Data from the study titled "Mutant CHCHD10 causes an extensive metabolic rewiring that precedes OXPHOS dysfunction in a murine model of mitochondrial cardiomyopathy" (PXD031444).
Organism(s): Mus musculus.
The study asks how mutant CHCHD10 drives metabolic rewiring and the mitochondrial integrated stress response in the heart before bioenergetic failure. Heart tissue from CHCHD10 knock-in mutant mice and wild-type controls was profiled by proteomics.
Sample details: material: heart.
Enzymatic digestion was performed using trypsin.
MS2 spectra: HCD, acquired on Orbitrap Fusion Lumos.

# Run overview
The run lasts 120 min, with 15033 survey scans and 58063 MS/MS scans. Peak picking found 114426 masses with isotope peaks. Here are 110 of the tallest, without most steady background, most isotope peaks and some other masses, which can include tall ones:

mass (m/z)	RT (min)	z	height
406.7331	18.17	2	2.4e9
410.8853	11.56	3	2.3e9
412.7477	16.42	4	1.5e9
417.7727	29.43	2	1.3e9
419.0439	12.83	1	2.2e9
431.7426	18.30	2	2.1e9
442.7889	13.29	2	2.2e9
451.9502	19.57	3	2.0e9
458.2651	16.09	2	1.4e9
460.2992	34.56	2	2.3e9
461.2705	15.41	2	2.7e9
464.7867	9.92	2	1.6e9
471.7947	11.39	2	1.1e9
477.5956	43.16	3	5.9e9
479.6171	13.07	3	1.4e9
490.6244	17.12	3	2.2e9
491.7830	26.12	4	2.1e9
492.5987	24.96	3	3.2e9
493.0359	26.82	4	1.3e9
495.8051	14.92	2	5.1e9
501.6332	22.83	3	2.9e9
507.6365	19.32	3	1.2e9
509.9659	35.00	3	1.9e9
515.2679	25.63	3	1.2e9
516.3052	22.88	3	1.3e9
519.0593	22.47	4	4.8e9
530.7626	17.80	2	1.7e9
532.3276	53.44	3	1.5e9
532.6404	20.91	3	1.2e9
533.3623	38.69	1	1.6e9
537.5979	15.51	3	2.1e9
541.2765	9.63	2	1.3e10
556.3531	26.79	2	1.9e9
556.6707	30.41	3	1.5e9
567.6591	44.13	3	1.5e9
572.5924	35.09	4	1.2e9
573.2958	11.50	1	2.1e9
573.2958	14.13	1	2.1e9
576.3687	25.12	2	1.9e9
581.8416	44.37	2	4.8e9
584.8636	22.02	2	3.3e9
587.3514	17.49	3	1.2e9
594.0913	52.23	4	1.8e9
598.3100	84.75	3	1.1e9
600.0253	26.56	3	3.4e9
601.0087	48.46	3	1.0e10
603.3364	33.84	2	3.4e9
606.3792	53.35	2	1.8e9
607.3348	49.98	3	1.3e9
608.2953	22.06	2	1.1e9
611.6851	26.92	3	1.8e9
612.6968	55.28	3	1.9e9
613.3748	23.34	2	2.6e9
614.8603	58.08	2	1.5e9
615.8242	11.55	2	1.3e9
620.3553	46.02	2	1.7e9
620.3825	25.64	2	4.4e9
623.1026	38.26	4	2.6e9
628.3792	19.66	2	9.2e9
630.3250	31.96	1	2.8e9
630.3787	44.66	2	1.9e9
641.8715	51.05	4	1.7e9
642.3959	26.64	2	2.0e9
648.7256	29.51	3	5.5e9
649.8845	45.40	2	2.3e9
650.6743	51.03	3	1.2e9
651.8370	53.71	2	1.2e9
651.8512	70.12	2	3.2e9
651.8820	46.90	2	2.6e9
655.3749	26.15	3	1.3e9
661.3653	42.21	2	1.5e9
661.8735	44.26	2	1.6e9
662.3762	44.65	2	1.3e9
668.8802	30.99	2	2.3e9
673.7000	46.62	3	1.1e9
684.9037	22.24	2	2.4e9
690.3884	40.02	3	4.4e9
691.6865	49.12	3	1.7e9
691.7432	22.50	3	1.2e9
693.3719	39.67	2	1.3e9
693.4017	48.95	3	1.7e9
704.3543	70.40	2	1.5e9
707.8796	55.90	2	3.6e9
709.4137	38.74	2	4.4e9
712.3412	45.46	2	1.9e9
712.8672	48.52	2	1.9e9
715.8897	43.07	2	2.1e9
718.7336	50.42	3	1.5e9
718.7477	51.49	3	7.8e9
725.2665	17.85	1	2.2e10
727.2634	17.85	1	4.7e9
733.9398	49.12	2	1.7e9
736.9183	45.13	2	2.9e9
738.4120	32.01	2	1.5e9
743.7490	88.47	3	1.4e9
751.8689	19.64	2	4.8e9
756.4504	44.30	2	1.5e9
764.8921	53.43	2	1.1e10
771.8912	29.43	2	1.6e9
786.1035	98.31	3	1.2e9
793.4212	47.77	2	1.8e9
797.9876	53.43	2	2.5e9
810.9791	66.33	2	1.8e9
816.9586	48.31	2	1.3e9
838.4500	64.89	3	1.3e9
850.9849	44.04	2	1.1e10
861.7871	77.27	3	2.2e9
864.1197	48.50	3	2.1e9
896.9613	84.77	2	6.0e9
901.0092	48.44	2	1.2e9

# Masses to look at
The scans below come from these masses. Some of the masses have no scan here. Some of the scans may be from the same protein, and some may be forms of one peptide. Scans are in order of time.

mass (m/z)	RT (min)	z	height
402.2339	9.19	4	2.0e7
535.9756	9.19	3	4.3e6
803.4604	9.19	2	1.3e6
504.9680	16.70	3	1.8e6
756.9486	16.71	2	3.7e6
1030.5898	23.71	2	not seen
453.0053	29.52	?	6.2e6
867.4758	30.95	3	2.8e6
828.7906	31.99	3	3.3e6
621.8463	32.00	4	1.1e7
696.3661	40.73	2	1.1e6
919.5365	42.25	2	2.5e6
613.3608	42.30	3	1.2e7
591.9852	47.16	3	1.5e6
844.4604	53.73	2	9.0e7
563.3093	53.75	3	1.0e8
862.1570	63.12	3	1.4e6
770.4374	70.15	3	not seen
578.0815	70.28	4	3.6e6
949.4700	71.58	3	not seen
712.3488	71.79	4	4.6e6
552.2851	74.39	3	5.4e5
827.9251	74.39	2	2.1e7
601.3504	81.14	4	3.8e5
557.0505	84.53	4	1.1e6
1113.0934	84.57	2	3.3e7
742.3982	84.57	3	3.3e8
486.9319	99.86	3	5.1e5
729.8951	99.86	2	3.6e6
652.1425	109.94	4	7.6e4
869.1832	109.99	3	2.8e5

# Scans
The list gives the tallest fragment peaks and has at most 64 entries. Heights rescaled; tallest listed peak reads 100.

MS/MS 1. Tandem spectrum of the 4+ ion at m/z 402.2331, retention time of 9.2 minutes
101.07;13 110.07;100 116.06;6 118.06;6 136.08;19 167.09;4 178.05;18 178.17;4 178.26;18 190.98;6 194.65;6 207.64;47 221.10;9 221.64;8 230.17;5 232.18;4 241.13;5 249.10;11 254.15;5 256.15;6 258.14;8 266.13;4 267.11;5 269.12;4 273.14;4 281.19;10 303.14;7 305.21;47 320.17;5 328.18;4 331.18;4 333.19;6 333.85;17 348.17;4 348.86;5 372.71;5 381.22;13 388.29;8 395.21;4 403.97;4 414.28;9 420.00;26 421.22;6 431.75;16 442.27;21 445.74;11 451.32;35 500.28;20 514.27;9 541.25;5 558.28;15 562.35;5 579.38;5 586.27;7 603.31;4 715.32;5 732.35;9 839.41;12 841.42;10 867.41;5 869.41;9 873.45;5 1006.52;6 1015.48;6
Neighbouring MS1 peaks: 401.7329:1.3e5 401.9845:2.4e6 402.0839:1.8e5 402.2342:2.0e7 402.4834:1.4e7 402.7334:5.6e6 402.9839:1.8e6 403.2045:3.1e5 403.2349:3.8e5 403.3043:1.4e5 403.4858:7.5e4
Peptide: [TMTpro]-HYREHQK[TMTpro]
How sure: 0.99
Peak annotations: y1 +K[TMTpro] (451.32) | y2 +Q (579.38) | b1 +[TMTpro]-H (442.27) | b1^2+ (221.64) | b3^2+ +YR (381.22) | b4^2+ +E (445.74) | b5^2+ +H (514.27) | y2-NH3 (562.35) | b3-NH3^2+ (372.71) | b4-NH3 (873.45) | a1 (414.28) | int(YREH) (586.27) | immonium Q (101.07) | immonium H (110.07) | immonium Y (136.08) | tag ion (305.21)

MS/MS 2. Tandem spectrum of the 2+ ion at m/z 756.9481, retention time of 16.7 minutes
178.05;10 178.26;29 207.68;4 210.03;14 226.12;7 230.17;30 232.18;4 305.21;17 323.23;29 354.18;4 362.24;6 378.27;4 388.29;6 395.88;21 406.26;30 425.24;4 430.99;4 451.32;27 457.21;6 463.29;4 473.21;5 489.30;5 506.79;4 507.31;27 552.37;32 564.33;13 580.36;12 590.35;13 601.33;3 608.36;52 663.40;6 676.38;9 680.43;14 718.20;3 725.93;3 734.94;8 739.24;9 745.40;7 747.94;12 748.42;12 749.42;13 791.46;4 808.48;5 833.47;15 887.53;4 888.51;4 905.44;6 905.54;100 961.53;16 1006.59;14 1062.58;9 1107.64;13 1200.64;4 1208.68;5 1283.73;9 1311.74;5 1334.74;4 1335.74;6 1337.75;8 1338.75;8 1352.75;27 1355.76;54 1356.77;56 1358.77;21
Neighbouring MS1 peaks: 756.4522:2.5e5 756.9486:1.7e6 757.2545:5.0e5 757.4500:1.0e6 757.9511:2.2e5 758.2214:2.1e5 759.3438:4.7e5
Peptide: [TMTpro]-TTTPQQTK[TMTpro]
How sure: 0.99
Peak annotations: y1 +K[TMTpro] (451.32) | y2 +T (552.37) | y3 +Q (680.43) | y4 +Q (808.48) | y5 +P (905.54) | y6 +T (1006.59) | y7 +T (1107.64) | b1 +[TMTpro]-T (406.26) | b2 +T (507.31) | b3 +T (608.36) | b5 +PQ (833.47) | b6 +Q (961.53) | b7 +T (1062.58) | y3-NH3 (663.40) | y4-NH3 (791.46) | y5-H2O (887.53) | y5-NH3 (888.51) | b2-H2O (489.30) | b3-H2O (590.35) | a1 (378.27) | a3 (580.36) | precursor-H2O^2+ (747.94) | int(PQ) (226.12) | int(PQQ) (354.18) | tag ion (305.21)

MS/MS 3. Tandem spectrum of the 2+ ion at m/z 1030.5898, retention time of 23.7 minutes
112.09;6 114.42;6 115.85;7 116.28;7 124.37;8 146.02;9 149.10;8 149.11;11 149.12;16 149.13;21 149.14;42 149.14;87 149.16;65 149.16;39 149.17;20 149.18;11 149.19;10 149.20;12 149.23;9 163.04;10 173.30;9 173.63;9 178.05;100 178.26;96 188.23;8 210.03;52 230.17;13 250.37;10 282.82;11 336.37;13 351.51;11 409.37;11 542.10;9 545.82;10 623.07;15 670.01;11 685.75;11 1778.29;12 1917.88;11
Peptide: not identified

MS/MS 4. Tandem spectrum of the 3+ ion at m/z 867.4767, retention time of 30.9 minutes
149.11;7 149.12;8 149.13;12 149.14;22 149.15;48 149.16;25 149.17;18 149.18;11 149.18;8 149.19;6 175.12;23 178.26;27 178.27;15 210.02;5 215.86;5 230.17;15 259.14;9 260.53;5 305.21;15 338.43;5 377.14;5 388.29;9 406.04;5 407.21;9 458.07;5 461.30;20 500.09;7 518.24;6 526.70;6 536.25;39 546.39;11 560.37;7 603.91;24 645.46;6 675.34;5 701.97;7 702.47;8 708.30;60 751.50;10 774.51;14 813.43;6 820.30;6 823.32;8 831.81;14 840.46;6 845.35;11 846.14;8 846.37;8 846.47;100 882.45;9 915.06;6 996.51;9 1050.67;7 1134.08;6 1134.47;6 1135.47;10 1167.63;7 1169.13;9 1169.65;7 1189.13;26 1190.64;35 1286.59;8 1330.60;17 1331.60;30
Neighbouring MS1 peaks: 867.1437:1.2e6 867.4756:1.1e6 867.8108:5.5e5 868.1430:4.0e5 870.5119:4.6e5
Peptide: IK[TMTpro]VEK[TMTpro]PVVEM[Oxidation]DGDEMTR
How sure: 0.90
Peak annotations: y1 +R (175.12) | y3 +MT (407.21) | y4 +E (536.25) | y6 +GD (708.30) | y7 +D (823.32) | b2 +IK[TMTpro] (546.39) | b3 +V (645.46) | b4 +E (774.51) | b5^2+ +K[TMTpro] (603.91) | b7^2+ +PV (701.97) | b8^2+ +V (751.50) | y2-NH3 (259.14) | y4-H2O (518.24) | y10-CH4SO (1134.47) | y12-CH4SO (1330.60) | precursor-CH4SO^3+ (846.14) | tag ion (305.21) | b7^2+ M+1 (702.47)

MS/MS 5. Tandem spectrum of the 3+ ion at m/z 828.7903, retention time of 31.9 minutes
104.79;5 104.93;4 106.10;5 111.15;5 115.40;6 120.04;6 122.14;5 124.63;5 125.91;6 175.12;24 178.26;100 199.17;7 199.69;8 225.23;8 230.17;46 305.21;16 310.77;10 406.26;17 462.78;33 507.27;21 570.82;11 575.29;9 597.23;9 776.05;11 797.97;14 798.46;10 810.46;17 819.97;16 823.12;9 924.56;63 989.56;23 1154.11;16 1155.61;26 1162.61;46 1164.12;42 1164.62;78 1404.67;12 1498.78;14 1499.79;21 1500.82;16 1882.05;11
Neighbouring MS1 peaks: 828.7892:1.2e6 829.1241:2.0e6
Peptide: [TMTpro]-SDFK[TMTpro]EESEPGYK[TMTpro]R
How sure: 0.90
Peak annotations: y1 +R (175.12) | y5 (924.56) | y5^2+ (462.78) | y7^2+ +SE (570.82) | y11^2+ (989.56) | b2 +[TMTpro]-SD (507.27) | precursor-NH3^3+ (823.12) | tag ion (305.21)

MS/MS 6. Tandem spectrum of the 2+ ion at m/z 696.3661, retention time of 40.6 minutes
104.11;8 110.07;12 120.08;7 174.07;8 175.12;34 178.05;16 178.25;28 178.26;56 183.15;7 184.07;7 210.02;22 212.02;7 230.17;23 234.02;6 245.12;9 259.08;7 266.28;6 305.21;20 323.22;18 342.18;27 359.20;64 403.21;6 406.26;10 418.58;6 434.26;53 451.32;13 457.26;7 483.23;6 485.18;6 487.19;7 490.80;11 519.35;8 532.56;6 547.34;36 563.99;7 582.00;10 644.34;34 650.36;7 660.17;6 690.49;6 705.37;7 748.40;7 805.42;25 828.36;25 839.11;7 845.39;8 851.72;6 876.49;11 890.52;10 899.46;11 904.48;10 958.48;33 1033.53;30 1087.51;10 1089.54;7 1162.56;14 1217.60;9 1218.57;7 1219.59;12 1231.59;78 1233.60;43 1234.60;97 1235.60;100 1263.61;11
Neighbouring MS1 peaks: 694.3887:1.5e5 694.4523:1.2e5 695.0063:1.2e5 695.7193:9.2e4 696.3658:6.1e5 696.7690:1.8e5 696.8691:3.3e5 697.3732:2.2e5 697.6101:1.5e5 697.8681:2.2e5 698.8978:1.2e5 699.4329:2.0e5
Peptide: unassigned

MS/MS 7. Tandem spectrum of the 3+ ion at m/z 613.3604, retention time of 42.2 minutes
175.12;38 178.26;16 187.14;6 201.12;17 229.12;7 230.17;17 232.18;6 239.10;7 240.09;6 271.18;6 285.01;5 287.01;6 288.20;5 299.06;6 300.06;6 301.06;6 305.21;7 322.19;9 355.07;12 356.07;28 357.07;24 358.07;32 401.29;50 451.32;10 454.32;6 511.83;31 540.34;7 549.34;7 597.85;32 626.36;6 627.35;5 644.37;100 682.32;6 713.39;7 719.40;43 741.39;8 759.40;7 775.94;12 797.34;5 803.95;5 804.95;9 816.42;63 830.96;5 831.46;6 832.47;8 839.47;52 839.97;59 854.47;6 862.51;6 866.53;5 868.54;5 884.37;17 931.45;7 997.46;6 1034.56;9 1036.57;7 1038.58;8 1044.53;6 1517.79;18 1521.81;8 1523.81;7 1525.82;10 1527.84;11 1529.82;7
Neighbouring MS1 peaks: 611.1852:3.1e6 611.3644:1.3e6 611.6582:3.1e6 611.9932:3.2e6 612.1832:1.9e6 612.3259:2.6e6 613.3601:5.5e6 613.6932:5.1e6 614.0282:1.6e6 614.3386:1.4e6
Peptide: [TMTpro]-GK[TMTpro]LDGN[Deamidated]QDLIR
How sure: 0.99
Peak annotations: y1 +R (175.12) | y2 +I (288.20) | y3 +L (401.29) | y5 +QD (644.37) | y6 +N[Deamidated] (759.40) | y7 +G (816.42) | y8 +D (931.45) | y9 +L (1044.53) | b3^2+ +[TMTpro]-GK[TMTpro]L (454.32) | b4^2+ +D (511.83) | b5^2+ +G (540.34) | b6^2+ +N[Deamidated] (597.85) | b8^2+ +QD (719.40) | b9^2+ +L (775.94) | y2-NH3 (271.18) | y5-H2O (626.36) | y5-NH3 (627.35) | y6-H2O (741.39) | int(LD-CO) (201.12) | int(LD) (229.12) | tag ion (305.21)

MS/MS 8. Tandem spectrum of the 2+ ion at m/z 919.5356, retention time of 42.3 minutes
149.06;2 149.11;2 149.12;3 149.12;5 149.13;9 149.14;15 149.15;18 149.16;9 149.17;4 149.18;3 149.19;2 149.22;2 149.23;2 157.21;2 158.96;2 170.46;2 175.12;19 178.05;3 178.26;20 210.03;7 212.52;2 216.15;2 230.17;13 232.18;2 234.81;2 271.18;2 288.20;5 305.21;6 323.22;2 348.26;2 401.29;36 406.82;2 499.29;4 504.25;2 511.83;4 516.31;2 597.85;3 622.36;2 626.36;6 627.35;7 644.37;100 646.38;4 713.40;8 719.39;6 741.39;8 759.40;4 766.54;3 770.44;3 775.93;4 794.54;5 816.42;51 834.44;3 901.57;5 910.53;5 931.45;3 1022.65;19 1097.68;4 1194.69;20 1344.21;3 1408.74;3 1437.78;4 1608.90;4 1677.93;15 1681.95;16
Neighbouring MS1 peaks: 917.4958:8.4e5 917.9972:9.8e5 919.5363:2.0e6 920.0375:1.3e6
The same neutral mass as scan 7, in a different charge state and at about the same time. The peaks in common include that scan's b9^2+, y1, y2, y3, y5, y6, y7 and y8.
Peptide: [TMTpro]-GK[TMTpro]LDGN[Deamidated]QDLIR
How sure: 0.99
Peak annotations: y1 +R (175.12) | y2 +I (288.20) | y3 +L (401.29) | y4 +D (516.31) | y5 +Q (644.37) | y6 +N[Deamidated] (759.40) | y7 +G (816.42) | y8 +D (931.45) | b2 +[TMTpro]-GK[TMTpro] (794.54) | b4 +LD (1022.65) | b6 +GN[Deamidated] (1194.69) | b6^2+ (597.85) | b8 +QD (1437.78) | b8^2+ (719.39) | b9^2+ +L (775.93) | y2-NH3 (271.18) | y4-NH3 (499.29) | y5-H2O (626.36) | y5-NH3 (627.35) | y6-H2O (741.39) | a2 (766.54) | precursor-H2O^2+ (910.53) | tag ion (305.21)

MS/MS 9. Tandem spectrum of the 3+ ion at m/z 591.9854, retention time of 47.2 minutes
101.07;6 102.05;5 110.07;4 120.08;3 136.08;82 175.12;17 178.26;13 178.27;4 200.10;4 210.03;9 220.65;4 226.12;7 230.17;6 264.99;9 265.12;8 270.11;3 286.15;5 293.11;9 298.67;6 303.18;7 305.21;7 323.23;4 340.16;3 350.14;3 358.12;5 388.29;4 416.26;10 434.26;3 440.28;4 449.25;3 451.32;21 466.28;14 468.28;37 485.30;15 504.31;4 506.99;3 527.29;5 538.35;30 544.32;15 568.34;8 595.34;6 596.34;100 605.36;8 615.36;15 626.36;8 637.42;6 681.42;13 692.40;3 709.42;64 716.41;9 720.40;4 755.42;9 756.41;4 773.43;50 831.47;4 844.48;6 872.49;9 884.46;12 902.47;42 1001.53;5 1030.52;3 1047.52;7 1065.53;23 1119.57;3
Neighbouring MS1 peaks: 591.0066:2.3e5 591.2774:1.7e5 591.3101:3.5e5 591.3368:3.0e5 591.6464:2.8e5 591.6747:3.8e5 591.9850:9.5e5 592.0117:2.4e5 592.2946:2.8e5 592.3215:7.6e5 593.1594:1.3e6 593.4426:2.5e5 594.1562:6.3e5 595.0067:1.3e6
Peptide: none found

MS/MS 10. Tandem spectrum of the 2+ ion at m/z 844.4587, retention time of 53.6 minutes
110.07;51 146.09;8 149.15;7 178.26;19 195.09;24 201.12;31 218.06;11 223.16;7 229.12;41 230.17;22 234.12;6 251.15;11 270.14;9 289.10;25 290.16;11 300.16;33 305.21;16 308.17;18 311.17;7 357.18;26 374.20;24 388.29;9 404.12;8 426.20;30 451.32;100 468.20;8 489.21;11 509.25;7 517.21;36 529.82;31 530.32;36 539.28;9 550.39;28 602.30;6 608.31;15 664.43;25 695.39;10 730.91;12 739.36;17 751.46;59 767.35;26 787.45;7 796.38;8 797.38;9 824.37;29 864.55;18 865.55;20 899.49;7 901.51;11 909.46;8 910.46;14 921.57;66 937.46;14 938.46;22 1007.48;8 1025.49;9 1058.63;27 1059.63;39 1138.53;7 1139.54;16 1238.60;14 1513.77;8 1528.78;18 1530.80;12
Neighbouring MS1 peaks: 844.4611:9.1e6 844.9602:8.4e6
Peptide: DLAGC[Carbamidomethyl]IHGLSNVK[TMTpro]
How sure: 0.99
Peak annotations: y1 +K[TMTpro] (451.32) | y2 +V (550.39) | y3 +N (664.43) | y4 +S (751.46) | y5 +L (864.55) | y6 +G (921.57) | y7 +H (1058.63) | y7^2+ (529.82) | b2 +DL (229.12) | b3 +A (300.16) | b4 +G (357.18) | b5 +C[Carbamidomethyl] (517.21) | b7 +IH (767.35) | b8 +G (824.37) | b9 +L (937.46) | b11 +SN (1138.53) | a2 (201.12) | a5 (489.21) | a7 (739.36) | a8 (796.38) | a9 (909.46) | int(HG) (195.09) | int(GC[Carbamidomethyl]) (218.06) | int(IH-CO) (223.16) | int(IH) (251.15) | int(AGC[Carbamidomethyl]) (289.10) | int(IHG) (308.17) | int(GC[Carbamidomethyl]IH) (468.20) | immonium H (110.07) | tag ion (305.21) | y7^2+ M+1 (530.32)

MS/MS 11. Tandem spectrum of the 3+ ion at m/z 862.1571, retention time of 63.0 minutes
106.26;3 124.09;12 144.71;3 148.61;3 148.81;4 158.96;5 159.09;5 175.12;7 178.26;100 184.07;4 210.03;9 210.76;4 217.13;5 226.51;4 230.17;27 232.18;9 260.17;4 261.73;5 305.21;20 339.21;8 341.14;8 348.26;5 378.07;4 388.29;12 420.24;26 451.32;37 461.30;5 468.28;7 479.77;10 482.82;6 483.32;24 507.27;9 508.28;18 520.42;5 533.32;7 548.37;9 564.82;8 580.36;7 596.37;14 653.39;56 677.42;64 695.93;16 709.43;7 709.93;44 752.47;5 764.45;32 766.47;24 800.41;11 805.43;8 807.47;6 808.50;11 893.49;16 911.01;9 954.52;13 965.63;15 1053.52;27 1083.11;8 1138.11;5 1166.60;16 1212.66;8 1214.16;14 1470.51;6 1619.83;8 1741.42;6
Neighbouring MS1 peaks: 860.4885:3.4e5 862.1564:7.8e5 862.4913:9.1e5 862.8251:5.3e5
Peptide: [TMTpro]-DLK[TMTpro]PENILC[Carbamidomethyl]ESPEK[TMTpro]
How sure: 0.99
Peak annotations: y1 +K[TMTpro] (451.32) | y2 +E (580.36) | y3 +P (677.42) | y3^2+ (339.21) | y4 +S (764.45) | y5 +E (893.49) | y6 +C[Carbamidomethyl] (1053.52) | y7 +L (1166.60) | y11 (1619.83) | y13^2+ +LK[TMTpro] (1083.11) | b1 +[TMTpro]-D (420.24) | b2 +L (533.32) | b3 +K[TMTpro] (965.63) | b3^2+ (483.32) | b5^2+ +PE (596.37) | b6^2+ +N (653.39) | b7^2+ +I (709.93) | b8^2+ +L (766.47) | b10^2+ +C[Carbamidomethyl]E (911.01) | b11^2+ +S (954.52) | int(PEN) (341.14) | tag ion (305.21)

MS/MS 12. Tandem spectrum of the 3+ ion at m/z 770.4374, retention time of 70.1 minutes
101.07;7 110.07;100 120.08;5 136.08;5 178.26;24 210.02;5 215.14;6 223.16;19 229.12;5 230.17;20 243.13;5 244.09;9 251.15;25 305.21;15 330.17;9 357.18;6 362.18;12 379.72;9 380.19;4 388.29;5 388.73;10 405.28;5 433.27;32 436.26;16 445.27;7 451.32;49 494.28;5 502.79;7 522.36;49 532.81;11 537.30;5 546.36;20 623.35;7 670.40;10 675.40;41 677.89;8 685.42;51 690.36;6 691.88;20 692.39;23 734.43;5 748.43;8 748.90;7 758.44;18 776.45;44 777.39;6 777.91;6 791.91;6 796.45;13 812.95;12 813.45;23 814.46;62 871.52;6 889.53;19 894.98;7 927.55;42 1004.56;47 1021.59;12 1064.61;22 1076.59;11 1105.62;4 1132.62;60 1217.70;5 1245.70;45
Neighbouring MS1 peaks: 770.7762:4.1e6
Peptide: [TMTpro]-QLETIDQLHLEYAK[TMTpro]
How sure: 0.99
Peak annotations: y1 +K[TMTpro] (451.32) | y2 +A (522.36) | y3 +Y (685.42) | y4 +E (814.46) | y5 +L (927.55) | y6 +H (1064.61) | y6^2+ (532.81) | b1 +[TMTpro]-Q (433.27) | b2 +L (546.36) | b3 +E (675.40) | b4 +T (776.45) | b5 +I (889.53) | b6 +D (1004.56) | b7 +Q (1132.62) | b8 +L (1245.70) | b9^2+ +H (691.88) | b11^2+ +LE (812.95) | y4-H2O (796.45) | b4-H2O (758.44) | b5-H2O (871.52) | a1 (405.28) | a8 (1217.70) | int(TI) (215.14) | int(LH-CO) (223.16) | int(ID) (229.12) | int(LE) (243.13) | int(DQ) (244.09) | int(LH) (251.15) | int(TID) (330.17) | int(IDQ) (357.18) | int(HLE-H2O) (362.18) | int(HLE) (380.19) | immonium Q (101.07) | immonium H (110.07) | immonium Y (136.08) | tag ion (305.21) | b9^2+ M+1 (692.39) | b11^2+ M+1 (813.45)

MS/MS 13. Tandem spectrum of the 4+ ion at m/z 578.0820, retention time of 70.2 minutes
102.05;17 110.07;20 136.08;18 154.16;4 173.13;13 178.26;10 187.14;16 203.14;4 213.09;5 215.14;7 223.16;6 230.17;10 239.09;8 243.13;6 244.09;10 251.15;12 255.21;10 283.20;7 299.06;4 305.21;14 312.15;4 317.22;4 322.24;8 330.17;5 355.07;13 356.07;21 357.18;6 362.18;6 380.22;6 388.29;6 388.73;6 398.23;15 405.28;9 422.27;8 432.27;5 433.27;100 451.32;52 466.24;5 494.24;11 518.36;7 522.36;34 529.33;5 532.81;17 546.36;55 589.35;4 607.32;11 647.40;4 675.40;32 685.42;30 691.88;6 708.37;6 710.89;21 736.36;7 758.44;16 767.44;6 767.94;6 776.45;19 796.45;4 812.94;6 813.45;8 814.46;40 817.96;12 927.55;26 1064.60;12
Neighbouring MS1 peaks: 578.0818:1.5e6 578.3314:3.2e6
The same neutral mass as scan 12, at another charge and at about the same time. The peaks in common include scan 12's b11^2+, y1, y2, y3, y4, y5, y6 and y6^2+.
Peptide: [TMTpro]-QLETIDQLHLEYAK[TMTpro]
How sure: 0.99
Peak annotations: y1 +K[TMTpro] (451.32) | y2 +A (522.36) | y3 +Y (685.42) | y4 +E (814.46) | y5 +L (927.55) | y6 +H (1064.60) | y6^2+ (532.81) | y7^2+ +L (589.35) | y9^2+ +DQ (710.89) | y10^2+ +I (767.44) | y11^2+ +T (817.96) | b1 +[TMTpro]-Q (433.27) | b2 +L (546.36) | b3 +E (675.40) | b4 +T (776.45) | b9^2+ (691.88) | b11^2+ +LE (812.94) | y4-H2O (796.45) | b2-NH3 (529.33) | b4-H2O (758.44) | a1 (405.28) | a2 (518.36) | a3 (647.40) | int(TI-CO) (187.14) | int(TI) (215.14) | int(LH-CO) (223.16) | int(LE) (243.13) | int(DQ) (244.09) | int(LH) (251.15) | int(TID-H2O) (312.15) | int(TID) (330.17) | int(IDQ) (357.18) | int(DQLH) (494.24) | immonium E (102.05) | immonium H (110.07) | immonium Y (136.08) | tag ion (305.21) | y10^2+ M+1 (767.94) | b11^2+ M+1 (813.45)

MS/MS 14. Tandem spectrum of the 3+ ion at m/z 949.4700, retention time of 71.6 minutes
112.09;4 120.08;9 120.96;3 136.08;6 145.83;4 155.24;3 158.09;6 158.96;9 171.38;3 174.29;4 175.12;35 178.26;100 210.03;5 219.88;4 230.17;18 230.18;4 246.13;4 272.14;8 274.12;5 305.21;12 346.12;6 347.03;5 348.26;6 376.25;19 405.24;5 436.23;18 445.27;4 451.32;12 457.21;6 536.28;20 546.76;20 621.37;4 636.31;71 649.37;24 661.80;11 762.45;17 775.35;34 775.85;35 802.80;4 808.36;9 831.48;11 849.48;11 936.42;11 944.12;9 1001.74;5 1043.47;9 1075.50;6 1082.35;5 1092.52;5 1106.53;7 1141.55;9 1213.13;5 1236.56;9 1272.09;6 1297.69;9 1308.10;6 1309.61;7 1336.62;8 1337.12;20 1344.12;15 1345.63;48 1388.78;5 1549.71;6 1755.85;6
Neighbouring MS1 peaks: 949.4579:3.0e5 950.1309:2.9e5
Peptide: [TMTpro]-AC[Carbamidomethyl]LISLGYDVENDRQGDAEFNR
How sure: 0.90
Peak annotations: y1 +R (175.12) | y3 +FN (436.23) | y5 +AE (636.31) | y7 +GD (808.36) | y8 +Q (936.42) | y9 +R (1092.52) | y9^2+ (546.76) | y13 (1549.71) | y13^2+ (775.35) | b1 +[TMTpro]-A (376.25) | b2 +C[Carbamidomethyl] (536.28) | b3 +L (649.37) | b4 +I (762.45) | b5 +S (849.48) | b9 (1297.69) | b18^2+ (1141.55) | b21^2+ +EFN (1336.62) | y1-NH3 (158.09) | y2-NH3 (272.14) | y9-NH3 (1075.50) | b5-H2O (831.48) | a1 (348.26) | a3 (621.37) | int(C[Carbamidomethyl]L-CO) (246.13) | int(C[Carbamidomethyl]L) (274.12) | int(DRQG) (457.21) | immonium R-NH3 (112.09) | immonium F (120.08) | immonium Y (136.08) | tag ion (305.21) | y13^2+ M+1 (775.85) | b21^2+ M+1 (1337.12)

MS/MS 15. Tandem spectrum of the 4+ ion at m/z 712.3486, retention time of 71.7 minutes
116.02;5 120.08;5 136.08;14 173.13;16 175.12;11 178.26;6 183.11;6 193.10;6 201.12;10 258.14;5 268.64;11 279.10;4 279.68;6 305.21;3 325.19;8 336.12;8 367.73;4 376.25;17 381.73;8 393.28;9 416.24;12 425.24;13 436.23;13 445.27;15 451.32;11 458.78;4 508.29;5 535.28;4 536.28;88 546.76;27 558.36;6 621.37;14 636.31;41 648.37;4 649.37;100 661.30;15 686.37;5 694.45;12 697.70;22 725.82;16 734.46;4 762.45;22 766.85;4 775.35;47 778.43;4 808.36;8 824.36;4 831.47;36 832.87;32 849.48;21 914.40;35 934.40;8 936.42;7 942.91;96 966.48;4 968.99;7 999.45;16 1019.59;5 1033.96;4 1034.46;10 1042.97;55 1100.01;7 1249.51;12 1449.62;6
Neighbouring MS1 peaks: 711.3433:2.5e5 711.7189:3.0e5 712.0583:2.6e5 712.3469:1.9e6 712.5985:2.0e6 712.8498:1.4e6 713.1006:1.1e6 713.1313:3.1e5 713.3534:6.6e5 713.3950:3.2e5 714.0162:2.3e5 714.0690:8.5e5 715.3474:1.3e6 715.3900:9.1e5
The same neutral mass as scan 14, in a different charge state and at about the same time. Shared peaks include scan 14's b5, y1, y3, y5, y7, y8, y9^2+ and y13^2+.
Peptide: [TMTpro]-AC[Carbamidomethyl]LISLGYDVENDRQGDAEFNR
How sure: 0.99
Peak annotations: y1 +R (175.12) | y3 +FN (436.23) | y5 +AE (636.31) | y7 +GD (808.36) | y8 +Q (936.42) | y9^2+ +R (546.76) | y11^2+ +ND (661.30) | y12^2+ +E (725.82) | y13^2+ +V (775.35) | y14^2+ +D (832.87) | y15^2+ +Y (914.40) | y16^2+ +G (942.91) | y17^2+ +L (999.45) | y18^2+ +S (1042.97) | b1 +[TMTpro]-A (376.25) | b2 +C[Carbamidomethyl] (536.28) | b3 +L (649.37) | b4 +I (762.45) | b5 +S (849.48) | b7 +LG (1019.59) | y13-NH3^2+ (766.85) | y14-NH3^2+ (824.36) | y16-NH3^2+ (934.40) | y18-H2O^2+ (1033.96) | y18-NH3^2+ (1034.46) | b5-H2O (831.47) | a2 (508.29) | a3 (621.37) | a4 (734.46) | int(IS-CO) (173.13) | int(IS-H2O) (183.11) | int(IS) (201.12) | int(SLG) (258.14) | int(YD) (279.10) | int(GYD) (336.12) | immonium F (120.08) | immonium Y (136.08) | tag ion (305.21)

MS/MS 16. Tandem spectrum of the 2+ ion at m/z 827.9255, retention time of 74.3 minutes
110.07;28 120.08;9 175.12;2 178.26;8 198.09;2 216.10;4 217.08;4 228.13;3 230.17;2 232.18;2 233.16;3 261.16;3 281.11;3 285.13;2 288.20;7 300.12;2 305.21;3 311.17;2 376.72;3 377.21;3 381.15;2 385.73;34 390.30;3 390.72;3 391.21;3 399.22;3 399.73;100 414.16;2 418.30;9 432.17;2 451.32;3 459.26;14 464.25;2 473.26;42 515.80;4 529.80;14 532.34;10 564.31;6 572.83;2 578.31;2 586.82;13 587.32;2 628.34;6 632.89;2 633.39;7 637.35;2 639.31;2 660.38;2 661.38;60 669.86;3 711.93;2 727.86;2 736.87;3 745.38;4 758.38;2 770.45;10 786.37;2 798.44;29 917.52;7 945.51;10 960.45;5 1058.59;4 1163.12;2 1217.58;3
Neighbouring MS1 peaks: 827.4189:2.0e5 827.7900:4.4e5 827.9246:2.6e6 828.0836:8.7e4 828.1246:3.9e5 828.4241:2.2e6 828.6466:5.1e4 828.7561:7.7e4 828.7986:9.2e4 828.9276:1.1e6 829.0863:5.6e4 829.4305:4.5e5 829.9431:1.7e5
Peptide: [TMTpro]-LNEHFLNTTDF
How sure: 0.99
Peak annotations: y2 +DF (281.11) | b1 +[TMTpro]-L (418.30) | b2 +N (532.34) | b3 +E (661.38) | b4 +H (798.44) | b5 +F (945.51) | b5^2+ (473.26) | b6 +L (1058.59) | b6^2+ (529.80) | b7^2+ +N (586.82) | b8^2+ +T (637.35) | b10^2+ +TD (745.38) | b5-H2O^2+ (464.25) | b7-NH3^2+ (578.31) | b8-H2O^2+ (628.34) | b10-NH3^2+ (736.87) | a1 (390.30) | a3 (633.39) | a4 (770.45) | a5 (917.52) | int(NT-H2O) (198.09) | int(NT) (216.10) | int(TD) (217.08) | int(LN) (228.13) | int(FL-CO) (233.16) | int(FL) (261.16) | int(HF) (285.13) | int(NEH) (381.15) | int(NTTD) (432.17) | immonium H (110.07) | immonium F (120.08) | tag ion (305.21)

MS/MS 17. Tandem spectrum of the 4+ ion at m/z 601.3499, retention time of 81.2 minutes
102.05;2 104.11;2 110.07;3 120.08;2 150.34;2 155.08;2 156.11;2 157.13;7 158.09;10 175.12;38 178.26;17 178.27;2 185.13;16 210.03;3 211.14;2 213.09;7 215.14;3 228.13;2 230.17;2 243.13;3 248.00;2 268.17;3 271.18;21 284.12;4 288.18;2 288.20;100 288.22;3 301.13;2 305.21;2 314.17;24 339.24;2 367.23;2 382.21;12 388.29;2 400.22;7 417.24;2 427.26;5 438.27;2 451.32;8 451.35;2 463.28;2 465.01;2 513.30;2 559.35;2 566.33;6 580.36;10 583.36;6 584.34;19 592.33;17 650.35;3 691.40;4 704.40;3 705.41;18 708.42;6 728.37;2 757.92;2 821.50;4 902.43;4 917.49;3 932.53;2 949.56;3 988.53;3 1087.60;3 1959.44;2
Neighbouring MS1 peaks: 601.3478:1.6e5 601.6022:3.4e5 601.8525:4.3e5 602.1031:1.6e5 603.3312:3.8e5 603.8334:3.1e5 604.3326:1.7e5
Peptide: [TMTpro]-SAELPDAVGPIVQLQEK[TMTpro]
How sure: 0.99
Peak annotations: y1 +K[TMTpro] (451.32) | y2 +E (580.36) | y3 +Q (708.42) | y4 +L (821.50) | y5 +Q (949.56) | b2 +[TMTpro]-SA (463.28) | b3 +E (592.33) | b4 +L (705.41) | b6 +PD (917.49) | b7 +A (988.53) | b8 +V (1087.60) | y3-NH3 (691.40) | y5-NH3 (932.53) | immonium E (102.05) | tag ion (305.21)

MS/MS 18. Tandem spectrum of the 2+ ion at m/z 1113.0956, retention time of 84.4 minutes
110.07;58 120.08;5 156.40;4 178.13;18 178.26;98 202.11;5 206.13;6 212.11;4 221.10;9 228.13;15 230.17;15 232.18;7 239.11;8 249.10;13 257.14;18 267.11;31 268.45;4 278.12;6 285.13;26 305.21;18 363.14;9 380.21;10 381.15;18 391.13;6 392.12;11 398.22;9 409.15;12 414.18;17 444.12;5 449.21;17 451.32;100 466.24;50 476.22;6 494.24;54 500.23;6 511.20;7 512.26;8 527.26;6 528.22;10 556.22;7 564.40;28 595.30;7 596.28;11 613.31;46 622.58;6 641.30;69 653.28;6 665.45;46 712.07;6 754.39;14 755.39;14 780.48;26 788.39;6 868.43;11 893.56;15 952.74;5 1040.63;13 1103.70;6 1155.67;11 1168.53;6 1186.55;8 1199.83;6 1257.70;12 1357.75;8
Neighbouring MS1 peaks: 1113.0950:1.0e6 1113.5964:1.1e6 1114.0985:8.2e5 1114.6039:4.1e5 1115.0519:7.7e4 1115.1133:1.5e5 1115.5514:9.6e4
Peptide: LNEHFLNTTDFLDTIK[TMTpro]
How sure: 0.99
Peak annotations: y1 +K[TMTpro] (451.32) | y2 +I (564.40) | y3 +T (665.45) | y4 +D (780.48) | y5 +L (893.56) | y6 +F (1040.63) | y7 +D (1155.67) | y9 +TT (1357.75) | b2 +LN (228.13) | b4 +EH (494.24) | b5 +F (641.30) | b6 +L (754.39) | b7 +N (868.43) | b4-H2O (476.22) | b9-NH3^2+ (527.26) | b10-NH3 (1168.53) | a4 (466.24) | a5 (613.31) | int(EH-CO) (239.11) | int(EH-H2O) (249.10) | int(HF-CO) (257.14) | int(EH) (267.11) | int(HF) (285.13) | int(NEH-H2O) (363.14) | int(NEH) (381.15) | int(HFL) (398.22) | int(EHF) (414.18) | int(HFLN) (512.26) | int(NEHF) (528.22) | immonium H (110.07) | immonium F (120.08) | tag ion (305.21)

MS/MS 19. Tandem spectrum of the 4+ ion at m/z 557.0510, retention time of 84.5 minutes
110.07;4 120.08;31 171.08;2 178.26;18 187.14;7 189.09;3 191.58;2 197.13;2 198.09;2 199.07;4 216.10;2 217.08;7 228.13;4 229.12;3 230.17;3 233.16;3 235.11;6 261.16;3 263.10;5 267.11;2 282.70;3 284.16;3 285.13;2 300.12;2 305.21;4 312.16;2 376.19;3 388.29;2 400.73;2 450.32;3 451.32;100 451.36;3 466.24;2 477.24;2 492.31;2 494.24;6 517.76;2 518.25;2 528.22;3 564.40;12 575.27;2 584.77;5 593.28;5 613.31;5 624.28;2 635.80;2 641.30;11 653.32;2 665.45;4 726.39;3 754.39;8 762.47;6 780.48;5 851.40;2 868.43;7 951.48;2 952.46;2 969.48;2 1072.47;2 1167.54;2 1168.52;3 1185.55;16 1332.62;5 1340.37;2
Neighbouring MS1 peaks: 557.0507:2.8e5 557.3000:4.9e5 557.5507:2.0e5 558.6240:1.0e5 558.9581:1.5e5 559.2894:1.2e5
The same neutral mass as scan 18, in a different charge state and at about the same time. Shared peaks include that scan's b4, b5, b6, b7, y1, y2, y3 and y4.
Peptide: LNEHFLNTTDFLDTIK[TMTpro]
How sure: 0.99
Peak annotations: y1 +K[TMTpro] (451.32) | y2 +I (564.40) | y2^2+ (282.70) | y3 +T (665.45) | y4 +D (780.48) | b2 +LN (228.13) | b4 +EH (494.24) | b5 +F (641.30) | b6 +L (754.39) | b7 +N (868.43) | b8 +T (969.48) | b10 +TD (1185.55) | b10^2+ (593.28) | b11 +F (1332.62) | y4-H2O (762.47) | b5-NH3 (624.28) | b7-NH3 (851.40) | b8-H2O (951.48) | b8-NH3 (952.46) | b10-H2O (1167.54) | b10-NH3 (1168.52) | b10-NH3^2+ (584.77) | a4 (466.24) | a5 (613.31) | a6 (726.39) | int(TD-CO) (189.09) | int(NT-H2O) (198.09) | int(TD-H2O) (199.07) | int(NT) (216.10) | int(TD) (217.08) | int(LD) (229.12) | int(FL-CO) (233.16) | int(DF-CO) (235.11) | int(FL) (261.16) | int(DF) (263.10) | int(EH) (267.11) | int(HF) (285.13) | int(DFL) (376.19) | int(TDFL) (477.24) | int(NEHF) (528.22) | immonium H (110.07) | immonium F (120.08) | tag ion (305.21)

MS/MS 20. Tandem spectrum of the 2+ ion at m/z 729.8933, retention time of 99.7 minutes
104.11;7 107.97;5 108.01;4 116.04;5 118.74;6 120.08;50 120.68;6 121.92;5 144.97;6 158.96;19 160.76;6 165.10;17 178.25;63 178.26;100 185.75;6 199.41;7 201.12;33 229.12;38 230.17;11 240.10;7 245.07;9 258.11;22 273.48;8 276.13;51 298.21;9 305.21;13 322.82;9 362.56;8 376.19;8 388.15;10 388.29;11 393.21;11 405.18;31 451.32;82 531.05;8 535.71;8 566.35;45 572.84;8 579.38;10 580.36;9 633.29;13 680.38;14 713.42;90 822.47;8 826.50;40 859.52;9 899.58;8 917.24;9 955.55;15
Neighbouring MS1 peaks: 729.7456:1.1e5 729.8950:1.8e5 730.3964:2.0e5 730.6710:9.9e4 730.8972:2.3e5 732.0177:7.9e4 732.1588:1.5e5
Peptide: DIFQEIFDK[TMTpro]
How sure: 0.99
Peak annotations: y1 +K[TMTpro] (451.32) | y2 +D (566.35) | y3 +F (713.42) | y4 +I (826.50) | y5 +E (955.55) | b2 +DI (229.12) | b3 +F (376.19) | b5 +QE (633.29) | a2 (201.12) | int(QE-H2O) (240.10) | int(QE) (258.11) | int(FQ) (276.13) | int(FQE) (405.18) | immonium F (120.08) | tag ion (305.21)

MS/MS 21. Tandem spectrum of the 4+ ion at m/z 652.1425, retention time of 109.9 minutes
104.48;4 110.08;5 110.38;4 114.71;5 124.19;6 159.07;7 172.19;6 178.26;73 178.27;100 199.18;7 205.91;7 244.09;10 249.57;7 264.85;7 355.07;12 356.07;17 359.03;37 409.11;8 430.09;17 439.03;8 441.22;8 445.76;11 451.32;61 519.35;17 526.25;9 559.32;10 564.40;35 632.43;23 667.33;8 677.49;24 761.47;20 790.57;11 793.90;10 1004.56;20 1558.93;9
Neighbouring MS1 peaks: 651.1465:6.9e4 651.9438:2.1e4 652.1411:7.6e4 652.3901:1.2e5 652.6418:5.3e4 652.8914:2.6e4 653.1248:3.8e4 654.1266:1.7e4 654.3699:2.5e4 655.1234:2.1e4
Peptide: [TMTpro]-TILEENIQDQDVLLLIK[TMTpro]
How sure: 0.99
Peak annotations: y1 +K[TMTpro] (451.32) | y2 +I (564.40) | y3 +L (677.49) | y4 +L (790.57) | b2 +[TMTpro]-TI (519.35) | b3 +L (632.43) | b4 +E (761.47) | b6 +EN (1004.56)

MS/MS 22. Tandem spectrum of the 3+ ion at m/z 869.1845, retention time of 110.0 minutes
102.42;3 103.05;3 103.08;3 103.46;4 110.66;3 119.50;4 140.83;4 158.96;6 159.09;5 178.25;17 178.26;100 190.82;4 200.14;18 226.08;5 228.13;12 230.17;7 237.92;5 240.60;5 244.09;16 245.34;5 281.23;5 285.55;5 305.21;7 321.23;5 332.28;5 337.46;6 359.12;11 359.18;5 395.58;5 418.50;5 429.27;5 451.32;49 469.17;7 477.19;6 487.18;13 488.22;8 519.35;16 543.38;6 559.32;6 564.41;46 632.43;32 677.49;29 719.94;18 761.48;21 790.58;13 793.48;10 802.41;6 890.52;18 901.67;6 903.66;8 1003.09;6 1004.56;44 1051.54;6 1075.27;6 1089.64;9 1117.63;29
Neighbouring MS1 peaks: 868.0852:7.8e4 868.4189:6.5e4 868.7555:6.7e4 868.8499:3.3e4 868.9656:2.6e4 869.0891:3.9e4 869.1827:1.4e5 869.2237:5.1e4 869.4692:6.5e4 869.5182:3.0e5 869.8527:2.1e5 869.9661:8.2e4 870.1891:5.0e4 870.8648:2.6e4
The same neutral mass as scan 21, in a different charge state and at about the same time. The peaks in common include that scan's b2, b3, b4, b6, y1, y2, y3 and y4.
Peptide: [TMTpro]-TILEENIQDQDVLLLIK[TMTpro]
How sure: 0.99
Peak annotations: y1 +K[TMTpro] (451.32) | y2 +I (564.41) | y3 +L (677.49) | y4 +L (790.58) | y5 +L (903.66) | b2 +[TMTpro]-TI (519.35) | b3 +L (632.43) | b4 +E (761.48) | b5 +E (890.52) | b6 +N (1004.56) | b7 +I (1117.63) | int(NI-CO) (200.14) | int(EN-H2O) (226.08) | int(NI) (228.13) | int(EN) (244.09) | int(DQD) (359.12) | int(QDQD) (487.18) | tag ion (305.21)

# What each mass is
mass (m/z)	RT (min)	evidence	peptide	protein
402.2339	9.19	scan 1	[TMTpro]-HYREHQK[TMTpro]	Idh2
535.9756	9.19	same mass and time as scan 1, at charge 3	[TMTpro]-HYREHQK[TMTpro]	Idh2
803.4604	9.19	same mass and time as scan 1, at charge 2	[TMTpro]-HYREHQK[TMTpro]	Idh2
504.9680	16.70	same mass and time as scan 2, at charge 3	[TMTpro]-TTTPQQTK[TMTpro]	Mars1
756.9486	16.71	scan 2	[TMTpro]-TTTPQQTK[TMTpro]	Mars1
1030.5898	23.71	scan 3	unknown	-
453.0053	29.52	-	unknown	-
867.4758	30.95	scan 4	IK[TMTpro]VEK[TMTpro]PVVEM[Oxidation]DGDEMTR	Idh2
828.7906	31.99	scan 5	[TMTpro]-SDFK[TMTpro]EESEPGYK[TMTpro]R	Qars1
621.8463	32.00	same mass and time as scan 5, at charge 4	[TMTpro]-SDFK[TMTpro]EESEPGYK[TMTpro]R	Qars1
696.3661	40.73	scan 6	unknown	-
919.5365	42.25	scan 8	[TMTpro]-GK[TMTpro]LDGN[Deamidated]QDLIR	Idh2
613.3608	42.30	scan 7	[TMTpro]-GK[TMTpro]LDGN[Deamidated]QDLIR	Idh2
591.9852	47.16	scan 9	unknown	-
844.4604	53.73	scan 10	DLAGC[Carbamidomethyl]IHGLSNVK[TMTpro]	Idh2
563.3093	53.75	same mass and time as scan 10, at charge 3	DLAGC[Carbamidomethyl]IHGLSNVK[TMTpro]	Idh2
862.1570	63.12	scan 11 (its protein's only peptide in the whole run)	[TMTpro]-DLK[TMTpro]PENILC[Carbamidomethyl]ESPEK[TMTpro]	Mknk1 (rests on one peptide)
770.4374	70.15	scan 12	[TMTpro]-QLETIDQLHLEYAK[TMTpro]	Actn4
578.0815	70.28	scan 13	[TMTpro]-QLETIDQLHLEYAK[TMTpro]	Actn4
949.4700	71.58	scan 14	[TMTpro]-AC[Carbamidomethyl]LISLGYDVENDRQGDAEFNR	Actn4
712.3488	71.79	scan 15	[TMTpro]-AC[Carbamidomethyl]LISLGYDVENDRQGDAEFNR	Actn4
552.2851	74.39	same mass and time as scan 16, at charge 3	[TMTpro]-LNEHFLNTTDF	Idh2
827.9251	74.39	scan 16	[TMTpro]-LNEHFLNTTDF	Idh2
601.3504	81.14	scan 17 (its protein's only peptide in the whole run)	[TMTpro]-SAELPDAVGPIVQLQEK[TMTpro]	Qki (rests on one peptide)
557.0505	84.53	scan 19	LNEHFLNTTDFLDTIK[TMTpro]	Idh2
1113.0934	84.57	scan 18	LNEHFLNTTDFLDTIK[TMTpro]	Idh2
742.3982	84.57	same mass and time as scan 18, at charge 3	LNEHFLNTTDFLDTIK[TMTpro]	Idh2
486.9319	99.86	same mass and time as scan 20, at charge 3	DIFQEIFDK[TMTpro]	Idh2
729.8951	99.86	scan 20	DIFQEIFDK[TMTpro]	Idh2
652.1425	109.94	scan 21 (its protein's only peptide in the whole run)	[TMTpro]-TILEENIQDQDVLLLIK[TMTpro]	Ubac1 (rests on one peptide)
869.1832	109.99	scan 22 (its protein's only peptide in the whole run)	[TMTpro]-TILEENIQDQDVLLLIK[TMTpro]	Ubac1 (rests on one peptide)

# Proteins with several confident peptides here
- Scans 1, 4, 7, 8, 10, 16, 18, 19 and 20: 7 peptides of Isocitrate dehydrogenase [NADP], mitochondrial (Idh2, P54071). These scans cover residues 44-60, 264-272, 354-360, 383-393 and 414-442 of its 452 residues.
- Scans 12, 13, 14 and 15: 2 peptides of Alpha-actinin-4 (Actn4, P57780). These scans cover residues 523-536 and 793-814 of its 912 residues.